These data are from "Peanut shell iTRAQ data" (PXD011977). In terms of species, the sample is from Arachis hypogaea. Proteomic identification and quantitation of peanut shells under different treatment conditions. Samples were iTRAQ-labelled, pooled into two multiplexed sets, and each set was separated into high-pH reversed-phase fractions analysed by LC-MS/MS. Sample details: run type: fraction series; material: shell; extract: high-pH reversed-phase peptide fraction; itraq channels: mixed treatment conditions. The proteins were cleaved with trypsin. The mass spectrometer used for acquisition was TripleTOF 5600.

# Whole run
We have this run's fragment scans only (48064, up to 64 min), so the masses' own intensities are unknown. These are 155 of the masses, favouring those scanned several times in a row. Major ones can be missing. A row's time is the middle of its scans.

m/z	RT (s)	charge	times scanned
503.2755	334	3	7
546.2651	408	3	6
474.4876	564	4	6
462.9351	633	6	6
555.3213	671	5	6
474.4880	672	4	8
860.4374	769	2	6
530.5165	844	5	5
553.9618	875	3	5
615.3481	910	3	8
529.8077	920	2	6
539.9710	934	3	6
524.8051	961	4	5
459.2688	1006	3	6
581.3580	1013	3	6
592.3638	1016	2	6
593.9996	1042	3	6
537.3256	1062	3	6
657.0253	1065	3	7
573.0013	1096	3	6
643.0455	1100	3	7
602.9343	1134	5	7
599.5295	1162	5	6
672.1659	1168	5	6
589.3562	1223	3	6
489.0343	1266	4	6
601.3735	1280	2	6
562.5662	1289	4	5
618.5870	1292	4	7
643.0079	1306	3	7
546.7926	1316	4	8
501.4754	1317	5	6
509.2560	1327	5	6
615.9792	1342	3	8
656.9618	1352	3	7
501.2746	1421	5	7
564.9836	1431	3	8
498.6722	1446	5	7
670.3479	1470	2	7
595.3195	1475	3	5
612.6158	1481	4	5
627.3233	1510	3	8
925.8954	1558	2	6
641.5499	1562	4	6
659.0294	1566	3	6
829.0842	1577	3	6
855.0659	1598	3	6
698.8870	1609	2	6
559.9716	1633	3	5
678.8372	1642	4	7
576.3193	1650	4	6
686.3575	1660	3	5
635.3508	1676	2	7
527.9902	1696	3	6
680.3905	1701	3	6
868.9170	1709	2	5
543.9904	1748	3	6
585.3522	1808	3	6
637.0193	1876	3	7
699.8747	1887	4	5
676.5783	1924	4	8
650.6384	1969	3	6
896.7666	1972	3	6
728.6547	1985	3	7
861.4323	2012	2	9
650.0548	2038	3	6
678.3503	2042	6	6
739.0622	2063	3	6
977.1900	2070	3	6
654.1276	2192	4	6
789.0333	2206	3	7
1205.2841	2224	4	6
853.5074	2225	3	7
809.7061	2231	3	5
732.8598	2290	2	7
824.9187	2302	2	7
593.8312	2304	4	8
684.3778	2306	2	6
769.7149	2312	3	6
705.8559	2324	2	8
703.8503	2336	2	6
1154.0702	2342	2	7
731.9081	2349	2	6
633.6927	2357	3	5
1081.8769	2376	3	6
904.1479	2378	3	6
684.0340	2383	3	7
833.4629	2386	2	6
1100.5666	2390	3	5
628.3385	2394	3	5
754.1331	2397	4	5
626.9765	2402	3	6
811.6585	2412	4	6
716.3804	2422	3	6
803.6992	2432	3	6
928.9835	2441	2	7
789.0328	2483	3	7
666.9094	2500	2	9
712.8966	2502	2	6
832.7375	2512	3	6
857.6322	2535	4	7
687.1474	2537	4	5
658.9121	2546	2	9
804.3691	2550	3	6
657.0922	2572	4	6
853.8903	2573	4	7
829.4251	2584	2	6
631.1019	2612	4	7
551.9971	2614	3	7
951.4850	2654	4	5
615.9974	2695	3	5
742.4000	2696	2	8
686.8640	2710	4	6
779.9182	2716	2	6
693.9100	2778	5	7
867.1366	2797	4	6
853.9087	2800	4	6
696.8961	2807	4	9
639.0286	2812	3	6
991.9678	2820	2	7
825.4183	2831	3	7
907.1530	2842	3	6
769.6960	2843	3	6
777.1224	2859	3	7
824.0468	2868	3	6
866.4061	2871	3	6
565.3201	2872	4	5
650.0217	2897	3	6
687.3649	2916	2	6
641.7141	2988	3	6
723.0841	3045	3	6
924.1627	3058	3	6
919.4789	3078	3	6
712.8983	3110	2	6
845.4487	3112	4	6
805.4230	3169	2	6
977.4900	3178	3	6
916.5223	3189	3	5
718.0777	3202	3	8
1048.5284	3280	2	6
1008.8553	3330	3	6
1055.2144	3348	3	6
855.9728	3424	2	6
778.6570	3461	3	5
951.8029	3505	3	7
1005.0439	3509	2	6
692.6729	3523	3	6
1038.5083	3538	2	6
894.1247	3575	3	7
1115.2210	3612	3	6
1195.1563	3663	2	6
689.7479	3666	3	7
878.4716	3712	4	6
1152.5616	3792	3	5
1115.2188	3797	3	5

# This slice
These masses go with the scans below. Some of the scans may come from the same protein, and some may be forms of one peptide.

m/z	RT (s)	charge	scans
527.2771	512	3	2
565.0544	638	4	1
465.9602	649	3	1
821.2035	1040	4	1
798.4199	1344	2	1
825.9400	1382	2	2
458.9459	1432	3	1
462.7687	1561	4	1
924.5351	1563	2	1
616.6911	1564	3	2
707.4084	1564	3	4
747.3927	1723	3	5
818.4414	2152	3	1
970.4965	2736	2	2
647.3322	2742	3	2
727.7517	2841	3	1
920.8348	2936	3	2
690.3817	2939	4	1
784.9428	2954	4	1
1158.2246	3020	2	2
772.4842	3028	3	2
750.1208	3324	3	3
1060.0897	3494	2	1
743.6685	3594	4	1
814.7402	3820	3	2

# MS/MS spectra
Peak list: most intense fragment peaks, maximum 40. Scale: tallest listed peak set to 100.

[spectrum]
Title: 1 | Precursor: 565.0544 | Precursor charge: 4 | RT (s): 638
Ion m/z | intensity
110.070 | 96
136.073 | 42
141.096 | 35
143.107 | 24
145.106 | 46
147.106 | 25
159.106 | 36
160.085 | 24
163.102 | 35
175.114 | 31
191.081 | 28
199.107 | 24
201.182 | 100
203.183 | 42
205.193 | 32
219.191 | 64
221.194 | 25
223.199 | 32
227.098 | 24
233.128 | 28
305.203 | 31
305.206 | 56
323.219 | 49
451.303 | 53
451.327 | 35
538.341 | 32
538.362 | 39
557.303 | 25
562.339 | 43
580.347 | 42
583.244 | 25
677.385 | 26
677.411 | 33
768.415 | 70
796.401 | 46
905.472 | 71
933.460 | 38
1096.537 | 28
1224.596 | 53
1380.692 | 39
Peaks accounted for:
451.33 → y1
677.41 → y3
796.40 → b6
933.46 → b7
1096.54 → b8
1224.60 → b9
1380.69 → b11
768.42 → a6
905.47 → a7
110.07 → H immonium
136.07 → Y immonium
Candidates, best first:
- HERPYLHYQVGVTPEK[iTRAQ8plex]: medium

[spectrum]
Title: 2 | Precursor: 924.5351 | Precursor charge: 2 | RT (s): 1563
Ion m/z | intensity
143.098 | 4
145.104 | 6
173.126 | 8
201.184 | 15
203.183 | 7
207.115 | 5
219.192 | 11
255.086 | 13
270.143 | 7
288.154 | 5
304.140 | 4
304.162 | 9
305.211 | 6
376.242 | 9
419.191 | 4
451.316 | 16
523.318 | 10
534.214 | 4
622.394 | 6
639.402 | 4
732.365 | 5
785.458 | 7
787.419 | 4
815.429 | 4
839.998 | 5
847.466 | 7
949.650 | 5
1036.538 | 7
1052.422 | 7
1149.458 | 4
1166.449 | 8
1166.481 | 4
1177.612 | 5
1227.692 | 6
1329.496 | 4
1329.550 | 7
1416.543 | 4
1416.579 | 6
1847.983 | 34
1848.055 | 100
Peaks accounted for:
451.32 → y1
376.24 → b1
523.32 → b2
622.39 → b3
785.46 → b4
1036.54 → b6
1848.06 → precursor
305.21 → cleaved tag
Candidates, best first:
- [iTRAQ8plex]-AFVYHNFLTK[iTRAQ8plex]: fairly high

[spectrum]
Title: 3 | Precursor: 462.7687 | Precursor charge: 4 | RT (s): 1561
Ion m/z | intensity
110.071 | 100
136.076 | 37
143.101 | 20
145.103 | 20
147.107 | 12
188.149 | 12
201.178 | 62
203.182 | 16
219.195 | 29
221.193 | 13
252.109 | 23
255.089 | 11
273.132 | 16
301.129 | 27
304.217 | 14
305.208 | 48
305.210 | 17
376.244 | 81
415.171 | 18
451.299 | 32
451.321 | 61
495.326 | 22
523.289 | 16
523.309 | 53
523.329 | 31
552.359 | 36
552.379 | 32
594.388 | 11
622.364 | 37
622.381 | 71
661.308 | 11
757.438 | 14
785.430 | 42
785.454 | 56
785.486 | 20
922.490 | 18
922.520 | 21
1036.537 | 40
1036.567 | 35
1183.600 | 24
The same neutral mass as scan 2, at another charge and at about the same time. The peaks in common include that scan's b1, b2, b3, b4, b6 and y1.
Peaks accounted for:
451.32 → y1
552.36 → y2
376.24 → b1
523.31 → b2
622.38 → b3
785.45 → b4
922.52 → b5
1036.54 → b6
1183.60 → b7
495.33 → a2
594.39 → a3
252.11 → int HN
415.17 → int YHN
110.07 → H immonium
136.08 → Y immonium
305.21 → cleaved tag
Candidates, best first:
- [iTRAQ8plex]-AFVYHNFLTK[iTRAQ8plex]: high

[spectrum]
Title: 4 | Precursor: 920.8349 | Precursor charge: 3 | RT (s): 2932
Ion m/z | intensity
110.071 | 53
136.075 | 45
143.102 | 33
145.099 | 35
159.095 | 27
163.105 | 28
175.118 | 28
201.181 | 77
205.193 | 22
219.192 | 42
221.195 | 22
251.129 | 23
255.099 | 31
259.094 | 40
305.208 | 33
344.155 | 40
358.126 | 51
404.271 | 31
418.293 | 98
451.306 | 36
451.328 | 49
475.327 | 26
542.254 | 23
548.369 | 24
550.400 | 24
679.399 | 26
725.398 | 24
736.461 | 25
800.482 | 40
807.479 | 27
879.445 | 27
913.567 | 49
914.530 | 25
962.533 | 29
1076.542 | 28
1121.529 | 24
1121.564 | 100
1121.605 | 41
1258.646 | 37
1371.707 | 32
Peaks accounted for:
175.12 → y1
1121.56 → y10
1371.71 → y12
418.29 → b1
475.33 → b2
800.48 → b5
913.57 → b6
725.40 → int PYTLLH
110.07 → H immonium
136.08 → Y immonium
Candidates, best first:
- [iTRAQ8plex]-IGPVELPYTLLHPTSNEGLTFR via the M+2 peak: fairly high

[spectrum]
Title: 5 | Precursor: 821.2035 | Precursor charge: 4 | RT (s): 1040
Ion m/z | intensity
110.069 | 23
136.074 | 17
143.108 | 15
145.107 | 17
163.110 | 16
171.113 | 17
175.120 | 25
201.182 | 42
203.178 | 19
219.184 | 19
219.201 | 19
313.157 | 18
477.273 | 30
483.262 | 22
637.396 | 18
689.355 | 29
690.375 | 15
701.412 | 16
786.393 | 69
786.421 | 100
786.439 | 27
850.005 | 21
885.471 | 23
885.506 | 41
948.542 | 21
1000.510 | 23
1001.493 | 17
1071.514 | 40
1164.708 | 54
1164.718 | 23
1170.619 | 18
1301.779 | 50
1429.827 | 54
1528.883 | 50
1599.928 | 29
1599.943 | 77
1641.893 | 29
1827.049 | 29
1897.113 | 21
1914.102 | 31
Peaks accounted for:
175.12 → y1
689.36 → y6
786.42 → y7
885.47 → y8
1000.51 → y9
1170.62 → y11
1164.72 → b5
1301.78 → b6
1429.83 → b7
1528.88 → b8
1599.94 → b9
850.01 → b10++
1827.05 → b11
1914.10 → b12
948.54 → b12-H2O++
171.11 → int VA
110.07 → H immonium
Candidates, best first:
- [iTRAQ8plex]-K[iTRAQ8plex]GELQHQVAVQSPTVADVPSQAVER: high

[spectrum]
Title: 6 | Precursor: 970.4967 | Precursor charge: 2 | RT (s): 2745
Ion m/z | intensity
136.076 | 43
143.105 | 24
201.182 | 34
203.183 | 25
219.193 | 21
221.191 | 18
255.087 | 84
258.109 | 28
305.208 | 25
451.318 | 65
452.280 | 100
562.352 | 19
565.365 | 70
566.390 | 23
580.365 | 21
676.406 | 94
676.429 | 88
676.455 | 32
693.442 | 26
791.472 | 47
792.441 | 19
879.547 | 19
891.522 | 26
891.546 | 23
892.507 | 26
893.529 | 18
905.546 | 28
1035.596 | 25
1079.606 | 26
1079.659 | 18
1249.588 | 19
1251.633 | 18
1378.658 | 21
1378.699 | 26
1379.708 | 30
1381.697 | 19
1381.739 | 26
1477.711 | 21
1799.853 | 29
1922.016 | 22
Peaks accounted for:
1249.59 → y11
1378.66 → y12
1477.71 → y13
562.35 → b3
136.08 → Y immonium
Candidates, best first:
- [iTRAQ8plex]-GTVEGFSYIMFATGR: low

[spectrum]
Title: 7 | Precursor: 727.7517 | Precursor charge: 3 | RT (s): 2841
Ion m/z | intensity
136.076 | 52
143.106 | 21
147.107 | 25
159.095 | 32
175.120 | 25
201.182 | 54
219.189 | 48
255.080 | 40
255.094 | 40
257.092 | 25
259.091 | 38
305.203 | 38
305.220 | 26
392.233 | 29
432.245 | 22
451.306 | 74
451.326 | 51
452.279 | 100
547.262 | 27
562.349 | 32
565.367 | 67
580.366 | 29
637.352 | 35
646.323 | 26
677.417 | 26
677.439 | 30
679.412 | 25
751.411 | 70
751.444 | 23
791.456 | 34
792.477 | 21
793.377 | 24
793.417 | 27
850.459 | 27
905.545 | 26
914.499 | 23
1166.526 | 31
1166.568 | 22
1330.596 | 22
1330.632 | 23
Peaks accounted for: -
Candidates, best first: unidentified

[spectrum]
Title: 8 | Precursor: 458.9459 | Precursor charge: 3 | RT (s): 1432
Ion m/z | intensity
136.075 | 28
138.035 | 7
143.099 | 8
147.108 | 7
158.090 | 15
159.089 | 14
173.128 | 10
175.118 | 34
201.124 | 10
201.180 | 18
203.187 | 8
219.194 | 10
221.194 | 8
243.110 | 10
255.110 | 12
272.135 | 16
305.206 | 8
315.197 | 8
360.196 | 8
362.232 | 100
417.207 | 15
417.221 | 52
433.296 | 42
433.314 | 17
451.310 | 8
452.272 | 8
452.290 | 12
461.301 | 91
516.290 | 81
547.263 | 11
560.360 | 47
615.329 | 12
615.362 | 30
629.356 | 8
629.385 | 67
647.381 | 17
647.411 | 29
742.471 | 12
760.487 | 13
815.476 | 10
Peaks accounted for:
175.12 → y1
360.20 → y3
417.22 → y4
516.29 → y5
615.36 → y6
815.48 → y8
362.23 → b1
461.30 → b2
560.36 → b3
647.41 → b4
760.49 → b5
158.09 → y1-NH3
272.14 → y2-NH3
629.39 → b4-H2O
742.47 → b5-H2O
433.31 → a2
173.13 → int SL-CO
201.12 → int SL
243.11 → int GAN
Candidates, best first:
- [iTRAQ8plex]-GVVSLVVGANR: high

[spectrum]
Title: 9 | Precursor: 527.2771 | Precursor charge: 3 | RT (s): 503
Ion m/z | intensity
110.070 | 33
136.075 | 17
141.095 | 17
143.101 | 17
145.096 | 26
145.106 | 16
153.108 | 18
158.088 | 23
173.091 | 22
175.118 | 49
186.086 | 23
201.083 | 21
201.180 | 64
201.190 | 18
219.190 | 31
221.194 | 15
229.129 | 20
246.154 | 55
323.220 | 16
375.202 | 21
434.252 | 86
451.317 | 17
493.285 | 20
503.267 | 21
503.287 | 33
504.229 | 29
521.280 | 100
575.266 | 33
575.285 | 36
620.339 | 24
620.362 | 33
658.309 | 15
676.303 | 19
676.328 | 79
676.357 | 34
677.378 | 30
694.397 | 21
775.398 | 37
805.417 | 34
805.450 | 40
Peaks accounted for:
175.12 → y1
246.15 → y2
375.20 → y3
575.29 → y5
676.33 → y6
775.40 → y7
434.25 → b1
521.28 → b2
620.36 → b3
677.38 → b4
805.45 → b5
229.13 → y2-NH3
658.31 → y6-H2O
503.27 → b2-H2O
493.29 → a2
145.10 → int TA-CO
173.09 → int TA
186.09 → int GQ
Candidates, best first:
- [iTRAQ8plex]-ESVGQVTAEEAR: high

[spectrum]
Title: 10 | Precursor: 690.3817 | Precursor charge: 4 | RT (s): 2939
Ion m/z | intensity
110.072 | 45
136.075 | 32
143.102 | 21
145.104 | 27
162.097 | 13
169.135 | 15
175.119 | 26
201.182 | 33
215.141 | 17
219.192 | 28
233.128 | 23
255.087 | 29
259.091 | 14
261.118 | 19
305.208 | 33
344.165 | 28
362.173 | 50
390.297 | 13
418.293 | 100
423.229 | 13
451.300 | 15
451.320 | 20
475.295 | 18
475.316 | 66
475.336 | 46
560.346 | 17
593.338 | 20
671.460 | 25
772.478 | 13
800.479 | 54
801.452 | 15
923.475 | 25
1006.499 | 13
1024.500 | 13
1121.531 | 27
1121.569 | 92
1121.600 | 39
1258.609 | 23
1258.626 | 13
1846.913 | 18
Peaks accounted for:
175.12 → y1
423.23 → y3
593.34 → y5
923.48 → y8
1024.50 → y9
1121.57 → y10
1258.63 → y11
418.29 → b1
475.32 → b2
800.48 → b5
1006.50 → y9-H2O
390.30 → a1
110.07 → H immonium
136.08 → Y immonium
Candidates, best first:
- [iTRAQ8plex]-IGPVELPYTLLHPTSNEGLTFR: fairly high

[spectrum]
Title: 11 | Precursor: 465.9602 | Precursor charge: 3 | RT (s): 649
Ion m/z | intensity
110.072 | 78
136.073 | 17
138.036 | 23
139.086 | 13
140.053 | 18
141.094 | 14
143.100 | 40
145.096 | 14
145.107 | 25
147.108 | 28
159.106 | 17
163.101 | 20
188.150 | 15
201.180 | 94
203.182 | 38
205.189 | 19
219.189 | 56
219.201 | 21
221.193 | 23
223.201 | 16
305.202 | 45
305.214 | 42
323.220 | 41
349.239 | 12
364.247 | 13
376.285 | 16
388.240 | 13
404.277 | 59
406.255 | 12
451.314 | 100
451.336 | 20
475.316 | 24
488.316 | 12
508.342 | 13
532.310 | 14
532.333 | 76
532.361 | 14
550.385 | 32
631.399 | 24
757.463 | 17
Peaks accounted for:
451.31 → y1
550.39 → y2
404.28 → b1
475.32 → b2
532.33 → b3
631.40 → b4
376.29 → a1
Candidates, best first:
- [iTRAQ8plex]-VAGVGSAVK[iTRAQ8plex]: high

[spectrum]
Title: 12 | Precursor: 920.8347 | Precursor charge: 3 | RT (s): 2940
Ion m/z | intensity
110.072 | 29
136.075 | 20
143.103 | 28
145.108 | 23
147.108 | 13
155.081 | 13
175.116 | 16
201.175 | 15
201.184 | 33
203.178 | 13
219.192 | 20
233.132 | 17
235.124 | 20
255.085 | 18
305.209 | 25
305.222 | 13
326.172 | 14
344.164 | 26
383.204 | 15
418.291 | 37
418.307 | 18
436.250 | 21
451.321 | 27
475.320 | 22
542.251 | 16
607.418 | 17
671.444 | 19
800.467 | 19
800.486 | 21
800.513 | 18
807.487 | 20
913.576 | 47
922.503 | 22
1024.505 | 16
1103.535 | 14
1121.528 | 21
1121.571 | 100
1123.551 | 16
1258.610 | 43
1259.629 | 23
Peaks accounted for:
175.12 → y1
1024.51 → y9
1121.57 → y10
1258.61 → y11
418.29 → b1
475.32 → b2
671.44 → b4
800.49 → b5
913.58 → b6
1103.54 → y10-H2O
155.08 → int GP
326.17 → int PVE
110.07 → H immonium
136.08 → Y immonium
Candidates, best first:
- [iTRAQ8plex]-IGPVELPYTLLHPTSNEGLTFR via the M+2 peak: fairly high

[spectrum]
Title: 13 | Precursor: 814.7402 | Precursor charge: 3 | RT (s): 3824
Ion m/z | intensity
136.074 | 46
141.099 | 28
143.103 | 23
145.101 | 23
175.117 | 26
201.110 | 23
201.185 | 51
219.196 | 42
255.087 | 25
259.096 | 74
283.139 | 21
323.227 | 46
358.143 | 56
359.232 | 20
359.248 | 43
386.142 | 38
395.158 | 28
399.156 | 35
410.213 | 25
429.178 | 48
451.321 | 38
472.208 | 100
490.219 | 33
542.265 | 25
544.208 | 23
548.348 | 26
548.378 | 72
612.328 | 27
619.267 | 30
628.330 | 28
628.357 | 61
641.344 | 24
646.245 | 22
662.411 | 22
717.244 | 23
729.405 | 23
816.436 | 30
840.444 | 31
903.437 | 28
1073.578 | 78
Peaks accounted for:
175.12 → y1
359.23 → y3
628.33 → y6
816.44 → y8
903.44 → y9
1073.58 → y11
386.14 → b3
717.24 → b6
358.14 → a3
429.18 → int PMEA
Candidates, best first:
- [Acetyl]-MDPMEALVAQIQGLSSTPGDIAR: fairly high

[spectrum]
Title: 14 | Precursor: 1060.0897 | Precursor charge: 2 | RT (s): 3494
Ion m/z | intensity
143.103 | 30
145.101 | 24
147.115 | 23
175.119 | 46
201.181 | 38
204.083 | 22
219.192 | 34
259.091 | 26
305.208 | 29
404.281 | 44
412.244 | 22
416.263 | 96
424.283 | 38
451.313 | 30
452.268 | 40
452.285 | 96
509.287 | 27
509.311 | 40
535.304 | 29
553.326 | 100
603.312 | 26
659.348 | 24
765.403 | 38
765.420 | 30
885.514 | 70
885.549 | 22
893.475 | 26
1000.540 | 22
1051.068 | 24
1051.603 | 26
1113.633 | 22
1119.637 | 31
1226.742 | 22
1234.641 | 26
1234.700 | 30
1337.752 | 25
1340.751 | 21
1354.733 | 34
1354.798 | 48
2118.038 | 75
Peaks accounted for:
175.12 → y1
416.26 → y4
659.35 → y6
885.51 → y8
1000.54 → y9
1113.63 → y10
452.29 → b1
553.33 → b2
765.40 → b4
893.48 → b5
1119.64 → b7
1234.64 → b8
1337.75 → y12-NH3
424.28 → a1
1051.07 → precursor-H2O++
Candidates, best first:
- [iTRAQ8plex]-FTPDQLLDILQDAAVR: high

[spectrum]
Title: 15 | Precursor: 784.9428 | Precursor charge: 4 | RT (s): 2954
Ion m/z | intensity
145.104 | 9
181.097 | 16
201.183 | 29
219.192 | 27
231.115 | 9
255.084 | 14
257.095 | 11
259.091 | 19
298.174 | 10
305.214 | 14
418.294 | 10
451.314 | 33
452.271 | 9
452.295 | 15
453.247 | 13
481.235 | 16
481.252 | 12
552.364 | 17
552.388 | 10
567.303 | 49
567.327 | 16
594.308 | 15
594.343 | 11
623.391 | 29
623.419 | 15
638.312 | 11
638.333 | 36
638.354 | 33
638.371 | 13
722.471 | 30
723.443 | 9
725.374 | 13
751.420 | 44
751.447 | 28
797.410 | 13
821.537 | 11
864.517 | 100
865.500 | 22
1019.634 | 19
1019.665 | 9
Peaks accounted for:
451.31 → y1
552.36 → y2
623.39 → y3
722.47 → y4
821.54 → y5
1019.63 → y7
452.27 → b1
567.30 → b2
638.35 → b3
751.42 → b4
864.52 → b5
298.17 → int PTV
481.24 → int PPGTGA
305.21 → cleaved tag
Candidates, best first:
- [iTRAQ8plex]-FDAILPPGTGAIMAVGSSQPTVVATK[iTRAQ8plex]: fairly high

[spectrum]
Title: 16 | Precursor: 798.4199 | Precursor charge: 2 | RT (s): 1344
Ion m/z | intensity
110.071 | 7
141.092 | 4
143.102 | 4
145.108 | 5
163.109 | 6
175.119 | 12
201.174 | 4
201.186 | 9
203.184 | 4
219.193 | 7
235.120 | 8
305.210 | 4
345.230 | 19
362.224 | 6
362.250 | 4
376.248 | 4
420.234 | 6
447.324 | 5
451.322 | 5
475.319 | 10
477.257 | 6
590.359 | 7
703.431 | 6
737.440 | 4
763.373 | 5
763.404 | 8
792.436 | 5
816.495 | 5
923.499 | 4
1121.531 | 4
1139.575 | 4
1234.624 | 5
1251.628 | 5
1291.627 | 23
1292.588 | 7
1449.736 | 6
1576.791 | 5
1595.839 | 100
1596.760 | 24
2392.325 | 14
Peaks accounted for:
175.12 → y1
345.23 → y3
763.40 → y7
1121.53 → y10
1234.62 → y11
475.32 → b2
1251.63 → b9
447.32 → a2
1595.84 → precursor
Candidates, best first:
- [iTRAQ8plex]-GLGWDTTTDGLR: fairly high

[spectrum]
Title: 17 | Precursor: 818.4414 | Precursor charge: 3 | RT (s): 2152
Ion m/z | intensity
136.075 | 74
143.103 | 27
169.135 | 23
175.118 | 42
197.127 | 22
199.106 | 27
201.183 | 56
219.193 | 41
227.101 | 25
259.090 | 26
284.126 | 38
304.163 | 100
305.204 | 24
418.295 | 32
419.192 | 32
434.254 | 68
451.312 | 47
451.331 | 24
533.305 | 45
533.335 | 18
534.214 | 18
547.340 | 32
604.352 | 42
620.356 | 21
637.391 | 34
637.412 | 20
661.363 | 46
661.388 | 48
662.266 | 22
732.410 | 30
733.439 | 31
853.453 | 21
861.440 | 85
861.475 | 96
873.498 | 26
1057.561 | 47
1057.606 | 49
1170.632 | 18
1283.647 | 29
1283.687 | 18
Peaks accounted for:
451.31 → y1
637.39 → y2
1057.56 → y6
1283.65 → y8
861.44 → y12++
434.25 → b1
547.34 → b2
661.39 → b3
732.41 → b4
861.48 → b5
Candidates, best first:
- [iTRAQ8plex]-ELNAEPVIPEGFSEWK[iTRAQ8plex]: high

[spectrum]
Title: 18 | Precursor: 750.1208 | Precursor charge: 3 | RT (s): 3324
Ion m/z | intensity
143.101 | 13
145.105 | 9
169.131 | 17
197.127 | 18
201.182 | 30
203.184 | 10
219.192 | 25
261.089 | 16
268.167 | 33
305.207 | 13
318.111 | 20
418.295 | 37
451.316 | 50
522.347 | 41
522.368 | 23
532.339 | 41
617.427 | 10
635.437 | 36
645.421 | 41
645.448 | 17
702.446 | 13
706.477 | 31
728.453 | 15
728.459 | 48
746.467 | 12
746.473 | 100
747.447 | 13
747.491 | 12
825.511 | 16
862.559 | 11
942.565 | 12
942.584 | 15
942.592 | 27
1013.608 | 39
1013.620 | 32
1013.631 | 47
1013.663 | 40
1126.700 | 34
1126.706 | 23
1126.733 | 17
Peaks accounted for:
451.32 → y1
522.35 → y2
635.44 → y3
706.48 → y4
862.56 → y6
418.30 → b1
532.34 → b2
645.42 → b3
746.47 → b4
942.59 → b6
1013.63 → b7
1126.71 → b8
728.46 → b4-H2O
825.51 → b5-H2O
617.43 → a3
169.13 → int PV-CO
197.13 → int PV
261.09 → int ME
268.17 → int PVA
318.11 → int MEG
Candidates, best first:
- [iTRAQ8plex]-INLTPVALMEGVALAK[iTRAQ8plex]: high

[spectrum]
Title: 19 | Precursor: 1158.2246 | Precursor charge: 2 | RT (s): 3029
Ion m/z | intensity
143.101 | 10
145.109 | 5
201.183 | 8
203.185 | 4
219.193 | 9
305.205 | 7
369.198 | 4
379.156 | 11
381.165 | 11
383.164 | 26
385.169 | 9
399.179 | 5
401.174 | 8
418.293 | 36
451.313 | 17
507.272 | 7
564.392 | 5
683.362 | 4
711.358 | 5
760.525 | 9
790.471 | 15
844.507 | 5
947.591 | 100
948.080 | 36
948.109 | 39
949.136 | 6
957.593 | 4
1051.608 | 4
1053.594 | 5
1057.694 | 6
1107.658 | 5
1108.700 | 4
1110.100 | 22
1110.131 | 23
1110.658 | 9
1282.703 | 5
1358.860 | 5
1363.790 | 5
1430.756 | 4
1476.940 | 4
Peaks accounted for:
451.31 → y1
564.39 → y2
760.53 → y4
1057.69 → y7
1358.86 → y10
418.29 → b1
844.51 → b5
957.59 → b6
Candidates, best first:
- [iTRAQ8plex]-LPTEVISTISPLPVIK[iTRAQ8plex]: fairly high

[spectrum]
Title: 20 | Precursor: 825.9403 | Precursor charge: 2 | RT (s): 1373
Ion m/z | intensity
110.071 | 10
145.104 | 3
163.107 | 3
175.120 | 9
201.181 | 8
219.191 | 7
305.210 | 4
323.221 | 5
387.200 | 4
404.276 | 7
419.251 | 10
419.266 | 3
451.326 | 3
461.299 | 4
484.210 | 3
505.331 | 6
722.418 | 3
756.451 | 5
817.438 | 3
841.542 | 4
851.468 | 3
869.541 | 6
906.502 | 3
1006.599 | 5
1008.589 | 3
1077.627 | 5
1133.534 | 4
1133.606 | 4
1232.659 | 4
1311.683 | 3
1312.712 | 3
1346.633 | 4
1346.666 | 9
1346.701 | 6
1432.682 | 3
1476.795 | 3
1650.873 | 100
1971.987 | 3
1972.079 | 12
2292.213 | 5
Peaks accounted for:
175.12 → y1
387.20 → y3
722.42 → b4
851.47 → b5
1133.61 → b8-NH3
817.44 → precursor-NH3++
1650.87 → precursor
Candidates, best first:
- [iTRAQ8plex]-NVGFELSVNPDR: fairly high

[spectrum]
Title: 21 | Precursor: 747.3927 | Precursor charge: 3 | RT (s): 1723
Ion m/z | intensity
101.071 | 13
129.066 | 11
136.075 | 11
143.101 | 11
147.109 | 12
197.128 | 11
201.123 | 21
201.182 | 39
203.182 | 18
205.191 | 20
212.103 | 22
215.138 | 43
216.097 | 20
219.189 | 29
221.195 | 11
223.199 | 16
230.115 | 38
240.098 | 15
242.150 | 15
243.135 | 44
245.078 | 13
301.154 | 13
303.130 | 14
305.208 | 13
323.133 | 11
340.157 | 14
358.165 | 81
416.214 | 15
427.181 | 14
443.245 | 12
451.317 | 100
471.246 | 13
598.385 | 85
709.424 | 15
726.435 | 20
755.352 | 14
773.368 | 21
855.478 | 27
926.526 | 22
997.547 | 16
Peaks accounted for:
451.32 → y1
598.39 → y2
726.44 → y3
855.48 → y4
926.53 → y5
997.55 → y6
243.14 → b2
358.17 → b3
471.25 → b4
773.37 → b7
709.42 → y3-NH3
755.35 → b7-H2O
215.14 → a2
201.12 → int LS
212.10 → int QT-H2O
216.10 → int SQ
230.12 → int QT
242.15 → int QL
245.08 → int ED
303.13 → int SSQ
416.21 → int LSSQ
101.07 → Q immonium
Candidates, best first:
- IEDLSSQLQTQAAEQFK[iTRAQ8plex]: high

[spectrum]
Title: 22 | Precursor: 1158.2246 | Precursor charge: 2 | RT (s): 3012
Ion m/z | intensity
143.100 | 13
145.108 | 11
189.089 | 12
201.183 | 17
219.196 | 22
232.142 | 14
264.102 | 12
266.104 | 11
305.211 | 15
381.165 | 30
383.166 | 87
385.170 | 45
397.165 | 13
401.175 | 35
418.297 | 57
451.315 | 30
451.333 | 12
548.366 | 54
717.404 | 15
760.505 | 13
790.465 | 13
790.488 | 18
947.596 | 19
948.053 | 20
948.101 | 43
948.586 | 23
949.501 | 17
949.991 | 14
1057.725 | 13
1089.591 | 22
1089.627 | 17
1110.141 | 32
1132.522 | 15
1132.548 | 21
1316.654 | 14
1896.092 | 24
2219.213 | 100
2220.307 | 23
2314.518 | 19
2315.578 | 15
Peaks accounted for:
451.32 → y1
418.30 → b1
305.21 → cleaved tag
Candidates, best first:
- [iTRAQ8plex]-LPTEVISTISPLPVIK[iTRAQ8plex]: low

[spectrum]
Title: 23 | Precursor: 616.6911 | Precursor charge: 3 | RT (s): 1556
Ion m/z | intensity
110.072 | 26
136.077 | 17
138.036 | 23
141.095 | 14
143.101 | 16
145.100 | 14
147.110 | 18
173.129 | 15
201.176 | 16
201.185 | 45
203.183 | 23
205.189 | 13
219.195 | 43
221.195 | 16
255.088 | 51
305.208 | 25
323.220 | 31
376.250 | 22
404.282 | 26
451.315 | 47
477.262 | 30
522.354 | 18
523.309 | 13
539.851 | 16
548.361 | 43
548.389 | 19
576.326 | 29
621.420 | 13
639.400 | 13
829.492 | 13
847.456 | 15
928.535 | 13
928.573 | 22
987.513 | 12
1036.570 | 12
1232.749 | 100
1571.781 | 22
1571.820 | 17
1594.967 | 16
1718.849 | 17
The same neutral mass as scan 2, at another charge and at about the same time. Shared peaks include that scan's b1, b2 and y1.
Peaks accounted for:
451.32 → y1
376.25 → b1
523.31 → b2
1036.57 → b6
110.07 → H immonium
136.08 → Y immonium
Candidates, best first:
- [iTRAQ8plex]-AFVYHNFLTK[iTRAQ8plex]: fairly high

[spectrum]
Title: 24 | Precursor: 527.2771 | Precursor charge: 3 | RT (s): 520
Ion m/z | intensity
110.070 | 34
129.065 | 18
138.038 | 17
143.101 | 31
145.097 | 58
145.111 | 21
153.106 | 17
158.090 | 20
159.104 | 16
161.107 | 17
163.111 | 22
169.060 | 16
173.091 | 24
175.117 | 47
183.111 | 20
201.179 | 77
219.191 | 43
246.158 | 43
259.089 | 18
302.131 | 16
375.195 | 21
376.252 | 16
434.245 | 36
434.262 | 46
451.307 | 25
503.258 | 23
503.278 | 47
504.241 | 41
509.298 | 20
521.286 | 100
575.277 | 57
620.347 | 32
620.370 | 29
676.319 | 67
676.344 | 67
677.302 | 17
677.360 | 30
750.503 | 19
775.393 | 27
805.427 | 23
Same precursor as scan 9 and at about the same time. Recurring here: scan 9's b2, b3, y1, y2, y3, y5, y6 and y7.
Peaks accounted for:
175.12 → y1
246.16 → y2
375.20 → y3
504.24 → y4
575.28 → y5
676.32 → y6
775.39 → y7
434.26 → b1
521.29 → b2
620.35 → b3
805.43 → b5
158.09 → y1-NH3
503.28 → b2-H2O
145.10 → int TA-CO
173.09 → int TA
259.09 → int EE
302.13 → int TAE
Candidates, best first:
- [iTRAQ8plex]-ESVGQVTAEEAR: high

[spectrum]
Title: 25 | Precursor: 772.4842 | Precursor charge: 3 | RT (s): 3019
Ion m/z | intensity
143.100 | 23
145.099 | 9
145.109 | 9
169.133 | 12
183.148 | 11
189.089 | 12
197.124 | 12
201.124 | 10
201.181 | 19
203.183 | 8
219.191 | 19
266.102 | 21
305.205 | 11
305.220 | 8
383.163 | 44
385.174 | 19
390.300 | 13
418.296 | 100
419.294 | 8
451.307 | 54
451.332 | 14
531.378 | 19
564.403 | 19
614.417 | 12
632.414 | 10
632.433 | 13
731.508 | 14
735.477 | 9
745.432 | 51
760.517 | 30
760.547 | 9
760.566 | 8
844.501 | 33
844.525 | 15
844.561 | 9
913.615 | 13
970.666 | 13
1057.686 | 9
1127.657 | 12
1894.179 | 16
The same neutral mass as scan 19, in a different charge state and at about the same time. The peaks in common include scan 19's b1, b5, y1, y2, y4 and y7.
Peaks accounted for:
451.31 → y1
564.40 → y2
760.52 → y4
970.67 → y6
1057.69 → y7
418.30 → b1
745.43 → b4
844.50 → b5
1127.66 → b8-H2O
390.30 → a1
Candidates, best first:
- [iTRAQ8plex]-LPTEVISTISPLPVIK[iTRAQ8plex]: fairly high

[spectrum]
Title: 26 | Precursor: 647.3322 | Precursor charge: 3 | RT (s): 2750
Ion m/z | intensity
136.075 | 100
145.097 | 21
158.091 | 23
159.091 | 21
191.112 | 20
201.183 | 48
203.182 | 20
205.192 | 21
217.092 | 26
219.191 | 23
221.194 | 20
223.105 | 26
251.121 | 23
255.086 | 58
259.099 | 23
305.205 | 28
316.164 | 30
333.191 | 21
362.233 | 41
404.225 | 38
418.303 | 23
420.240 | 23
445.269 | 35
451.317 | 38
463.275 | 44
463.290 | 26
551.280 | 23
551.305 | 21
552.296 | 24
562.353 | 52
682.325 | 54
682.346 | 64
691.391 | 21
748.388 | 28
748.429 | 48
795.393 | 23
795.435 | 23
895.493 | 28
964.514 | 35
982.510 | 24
Peaks accounted for:
333.19 → y3
404.23 → y4
682.33 → y6
362.23 → b1
463.28 → b2
562.35 → b3
691.39 → b4
748.43 → b5
895.49 → b6
982.51 → b7
158.09 → y1-NH3
316.16 → y3-NH3
445.27 → b2-H2O
964.51 → b7-H2O
136.08 → Y immonium
Candidates, best first:
- [iTRAQ8plex]-GTVEGFSYIMFATGR: high

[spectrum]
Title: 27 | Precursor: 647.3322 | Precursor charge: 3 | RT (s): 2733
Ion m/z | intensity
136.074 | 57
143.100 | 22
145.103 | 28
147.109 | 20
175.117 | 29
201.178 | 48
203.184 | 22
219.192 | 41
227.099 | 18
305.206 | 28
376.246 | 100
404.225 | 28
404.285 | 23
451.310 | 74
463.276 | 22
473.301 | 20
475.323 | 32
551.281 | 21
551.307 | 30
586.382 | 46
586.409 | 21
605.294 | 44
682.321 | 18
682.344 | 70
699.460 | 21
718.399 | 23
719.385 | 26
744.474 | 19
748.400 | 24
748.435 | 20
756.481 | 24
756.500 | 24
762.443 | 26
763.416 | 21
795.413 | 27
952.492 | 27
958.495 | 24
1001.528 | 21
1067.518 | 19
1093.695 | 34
Peaks accounted for:
175.12 → y1
404.23 → y4
551.28 → y5
682.34 → y6
795.41 → y7
958.50 → y8
463.28 → b2
748.40 → b5
136.07 → Y immonium
Candidates, best first:
- [iTRAQ8plex]-GTVEGFSYIMFATGR: high

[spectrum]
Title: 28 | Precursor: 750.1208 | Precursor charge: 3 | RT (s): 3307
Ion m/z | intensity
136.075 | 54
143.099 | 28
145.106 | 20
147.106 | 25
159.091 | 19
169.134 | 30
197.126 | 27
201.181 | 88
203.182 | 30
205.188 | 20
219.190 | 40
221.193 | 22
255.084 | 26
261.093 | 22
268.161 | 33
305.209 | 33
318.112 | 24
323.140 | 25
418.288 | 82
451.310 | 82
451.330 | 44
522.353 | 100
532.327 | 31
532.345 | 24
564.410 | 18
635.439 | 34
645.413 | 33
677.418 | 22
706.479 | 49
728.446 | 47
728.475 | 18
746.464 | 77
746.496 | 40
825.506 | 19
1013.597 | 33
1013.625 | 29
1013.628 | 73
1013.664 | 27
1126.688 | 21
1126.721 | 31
The same precursor as scan 18 and at about the same time. The peaks in common include that scan's b3, b4, b7, b8, y1, y2, y3 and y4.
Peaks accounted for:
451.31 → y1
522.35 → y2
635.44 → y3
706.48 → y4
532.35 → b2
645.41 → b3
746.46 → b4
1013.63 → b7
1126.72 → b8
728.48 → b4-H2O
825.51 → b5-H2O
318.11 → int MEG
Candidates, best first:
- [iTRAQ8plex]-INLTPVALMEGVALAK[iTRAQ8plex]: high

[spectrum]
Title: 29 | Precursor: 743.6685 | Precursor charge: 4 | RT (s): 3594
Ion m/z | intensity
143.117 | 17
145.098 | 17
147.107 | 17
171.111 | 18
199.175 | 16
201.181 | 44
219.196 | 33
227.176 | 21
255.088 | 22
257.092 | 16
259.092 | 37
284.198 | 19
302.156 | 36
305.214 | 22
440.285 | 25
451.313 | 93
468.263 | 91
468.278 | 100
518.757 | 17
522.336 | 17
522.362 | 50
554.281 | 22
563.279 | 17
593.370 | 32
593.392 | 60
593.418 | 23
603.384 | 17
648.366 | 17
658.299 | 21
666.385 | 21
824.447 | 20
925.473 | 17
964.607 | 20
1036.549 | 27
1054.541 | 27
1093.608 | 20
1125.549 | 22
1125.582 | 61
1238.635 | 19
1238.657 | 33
Peaks accounted for:
451.31 → y1
522.36 → y2
593.39 → y3
1093.61 → y8
468.28 → b1
666.39 → b3
824.45 → b5
1054.54 → b7
1125.58 → b8
1238.66 → b9
648.37 → b3-H2O
440.29 → a1
227.18 → int LI
284.20 → int GIL
302.16 → int IMG
305.21 → cleaved tag
Candidates, best first:
- [iTRAQ8plex]-YPTTGTEALIMGILIEGTNVAAK[iTRAQ8plex]: fairly high

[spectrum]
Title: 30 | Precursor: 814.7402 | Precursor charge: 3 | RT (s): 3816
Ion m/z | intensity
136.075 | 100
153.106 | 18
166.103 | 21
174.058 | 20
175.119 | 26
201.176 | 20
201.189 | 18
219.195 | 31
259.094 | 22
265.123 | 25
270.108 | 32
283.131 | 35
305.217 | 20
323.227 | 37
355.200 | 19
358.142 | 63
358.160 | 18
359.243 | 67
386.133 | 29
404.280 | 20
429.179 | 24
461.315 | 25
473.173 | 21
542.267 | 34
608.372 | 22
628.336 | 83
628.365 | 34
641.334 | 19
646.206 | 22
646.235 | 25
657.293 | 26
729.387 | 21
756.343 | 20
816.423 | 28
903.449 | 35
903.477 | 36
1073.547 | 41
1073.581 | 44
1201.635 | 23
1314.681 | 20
Same precursor as scan 13 and at about the same time. The peaks in common include that scan's b3, y1, y6, y8 and y9.
Peaks accounted for:
175.12 → y1
359.24 → y3
628.34 → y6
729.39 → y7
816.42 → y8
903.45 → y9
1073.55 → y11
1201.64 → y12
1314.68 → y13
174.06 → b1
386.13 → b3
358.14 → a3
270.11 → int PGD
429.18 → int PMEA
641.33 → int PMEALV
Candidates, best first:
- [Acetyl]-MDPMEALVAQIQGLSSTPGDIAR: high

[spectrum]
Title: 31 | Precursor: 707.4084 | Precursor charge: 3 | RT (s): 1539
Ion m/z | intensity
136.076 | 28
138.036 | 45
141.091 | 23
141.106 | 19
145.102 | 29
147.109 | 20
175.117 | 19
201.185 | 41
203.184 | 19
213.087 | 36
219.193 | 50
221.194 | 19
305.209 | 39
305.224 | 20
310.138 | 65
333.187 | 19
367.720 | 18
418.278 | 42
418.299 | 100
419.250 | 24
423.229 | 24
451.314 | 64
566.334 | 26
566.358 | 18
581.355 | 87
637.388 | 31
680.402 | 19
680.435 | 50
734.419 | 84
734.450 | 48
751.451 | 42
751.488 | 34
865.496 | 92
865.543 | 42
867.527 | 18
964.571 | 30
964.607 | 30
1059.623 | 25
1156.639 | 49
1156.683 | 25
Peaks accounted for:
451.31 → y1
566.33 → y2
637.39 → y3
734.42 → y4
367.72 → y4++
1156.64 → y8
418.30 → b1
581.36 → b2
680.44 → b3
751.45 → b4
865.50 → b5
964.57 → b6
213.09 → int PD
310.14 → int PPD
136.08 → Y immonium
305.21 → cleaved tag
Candidates, best first:
- [iTRAQ8plex]-IYVANVPPDLPADK[iTRAQ8plex]: high

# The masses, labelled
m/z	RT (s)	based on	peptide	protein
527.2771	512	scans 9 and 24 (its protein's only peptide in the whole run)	[iTRAQ8plex]-ESVGQVTAEEAR	Seed biotin-containing protein SBP65 (A0A445BXM6) (rests on one peptide)
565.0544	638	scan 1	HERPYLHYQVGVTPEK[iTRAQ8plex] (uncertain)	Isopenicillin N synthase-like Fe(2+) 2OG dioxygenase domain-containing protein (A0A445BZZ1), if the peptide is right
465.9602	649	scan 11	[iTRAQ8plex]-VAGVGSAVK[iTRAQ8plex]	Pentacotripeptide-repeat region of PRORP domain-containing protein (A0A444XX80)
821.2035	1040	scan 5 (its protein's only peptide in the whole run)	[iTRAQ8plex]-K[iTRAQ8plex]GELQHQVAVQSPTVADVPSQAVER	Eukaryotic translation initiation factor 4G (A0A445CUT3) (rests on one peptide)
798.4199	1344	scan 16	[iTRAQ8plex]-GLGWDTTTDGLR	RRM domain-containing protein (A0A445DYM4)
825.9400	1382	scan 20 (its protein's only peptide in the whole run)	[iTRAQ8plex]-NVGFELSVNPDR	GPI transamidase component PIG-T (A0A444XFQ6) (rests on one peptide)
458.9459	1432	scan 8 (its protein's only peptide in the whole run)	[iTRAQ8plex]-GVVSLVVGANR	C3H1-type domain-containing protein (A0A444YXW4) (rests on one peptide)
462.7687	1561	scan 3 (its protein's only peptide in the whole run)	[iTRAQ8plex]-AFVYHNFLTK[iTRAQ8plex]	procollagen-proline 4-dioxygenase (A0A444WUM2) (rests on one peptide)
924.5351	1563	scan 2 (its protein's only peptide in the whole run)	[iTRAQ8plex]-AFVYHNFLTK[iTRAQ8plex]	procollagen-proline 4-dioxygenase (A0A444WUM2) (rests on one peptide)
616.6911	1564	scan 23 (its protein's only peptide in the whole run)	[iTRAQ8plex]-AFVYHNFLTK[iTRAQ8plex]	procollagen-proline 4-dioxygenase (A0A444WUM2) (rests on one peptide)
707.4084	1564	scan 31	[iTRAQ8plex]-IYVANVPPDLPADK[iTRAQ8plex]	RRM domain-containing protein (A0A445DYM4)
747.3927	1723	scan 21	IEDLSSQLQTQAAEQFK[iTRAQ8plex]	NAC-A/B domain-containing protein (A0A444XAE3)
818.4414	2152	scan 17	[iTRAQ8plex]-ELNAEPVIPEGFSEWK[iTRAQ8plex]	Isopenicillin N synthase-like Fe(2+) 2OG dioxygenase domain-containing protein (A0A445BZZ1)
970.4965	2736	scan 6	[iTRAQ8plex]-GTVEGFSYIMFATGR (uncertain)	Glutathione reductase (A0A445CKD7), if the peptide is right
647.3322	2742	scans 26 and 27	[iTRAQ8plex]-GTVEGFSYIMFATGR	Glutathione reductase (A0A445CKD7)
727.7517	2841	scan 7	unassigned	-
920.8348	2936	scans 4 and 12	[iTRAQ8plex]-IGPVELPYTLLHPTSNEGLTFR via the M+2 peak	Pnlox2
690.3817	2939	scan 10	[iTRAQ8plex]-IGPVELPYTLLHPTSNEGLTFR	Pnlox2
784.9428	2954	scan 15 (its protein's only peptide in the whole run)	[iTRAQ8plex]-FDAILPPGTGAIMAVGSSQPTVVATK[iTRAQ8plex]	Dihydrolipoamide acetyltransferase component of pyruvate dehydrogenase complex (A0A444XTX5) (rests on one peptide)
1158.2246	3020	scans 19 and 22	[iTRAQ8plex]-LPTEVISTISPLPVIK[iTRAQ8plex]	Pnlox2
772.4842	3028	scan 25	[iTRAQ8plex]-LPTEVISTISPLPVIK[iTRAQ8plex]	Pnlox2
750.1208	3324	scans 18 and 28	[iTRAQ8plex]-INLTPVALMEGVALAK[iTRAQ8plex]	Glutathione reductase (A0A445CKD7)
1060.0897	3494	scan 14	[iTRAQ8plex]-FTPDQLLDILQDAAVR	RRM domain-containing protein (A0A445DYM4)
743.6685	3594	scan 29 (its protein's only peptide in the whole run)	[iTRAQ8plex]-YPTTGTEALIMGILIEGTNVAAK[iTRAQ8plex]	Clp R domain-containing protein (A0A445ER88) (rests on one peptide)
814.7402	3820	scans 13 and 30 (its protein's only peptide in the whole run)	[Acetyl]-MDPMEALVAQIQGLSSTPGDIAR	COP9 signalosome complex subunit 3 (A0A445CU99) (rests on one peptide)

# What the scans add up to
- Scans 4, 10, 12, 19 and 25: 2 peptides of Lipoxygenase (Pnlox2, Q4JME7). These scans cover residues 325-340 and 834-855 of its 863 residues. Scan 22 may belong here too.
- Scans 14, 16 and 31: 3 peptides of RRM domain-containing protein (Ahy_A03g014797, A0A445DYM4). These scans cover residues 44-59, 84-95 and 172-185 of its 464 residues.
- Scans 18, 26, 27 and 28: 2 peptides of Glutathione reductase (Ahy_A06g026393, A0A445CKD7). These scans cover residues 330-344 and 389-404 of its 554 residues. Scan 6 may belong here too.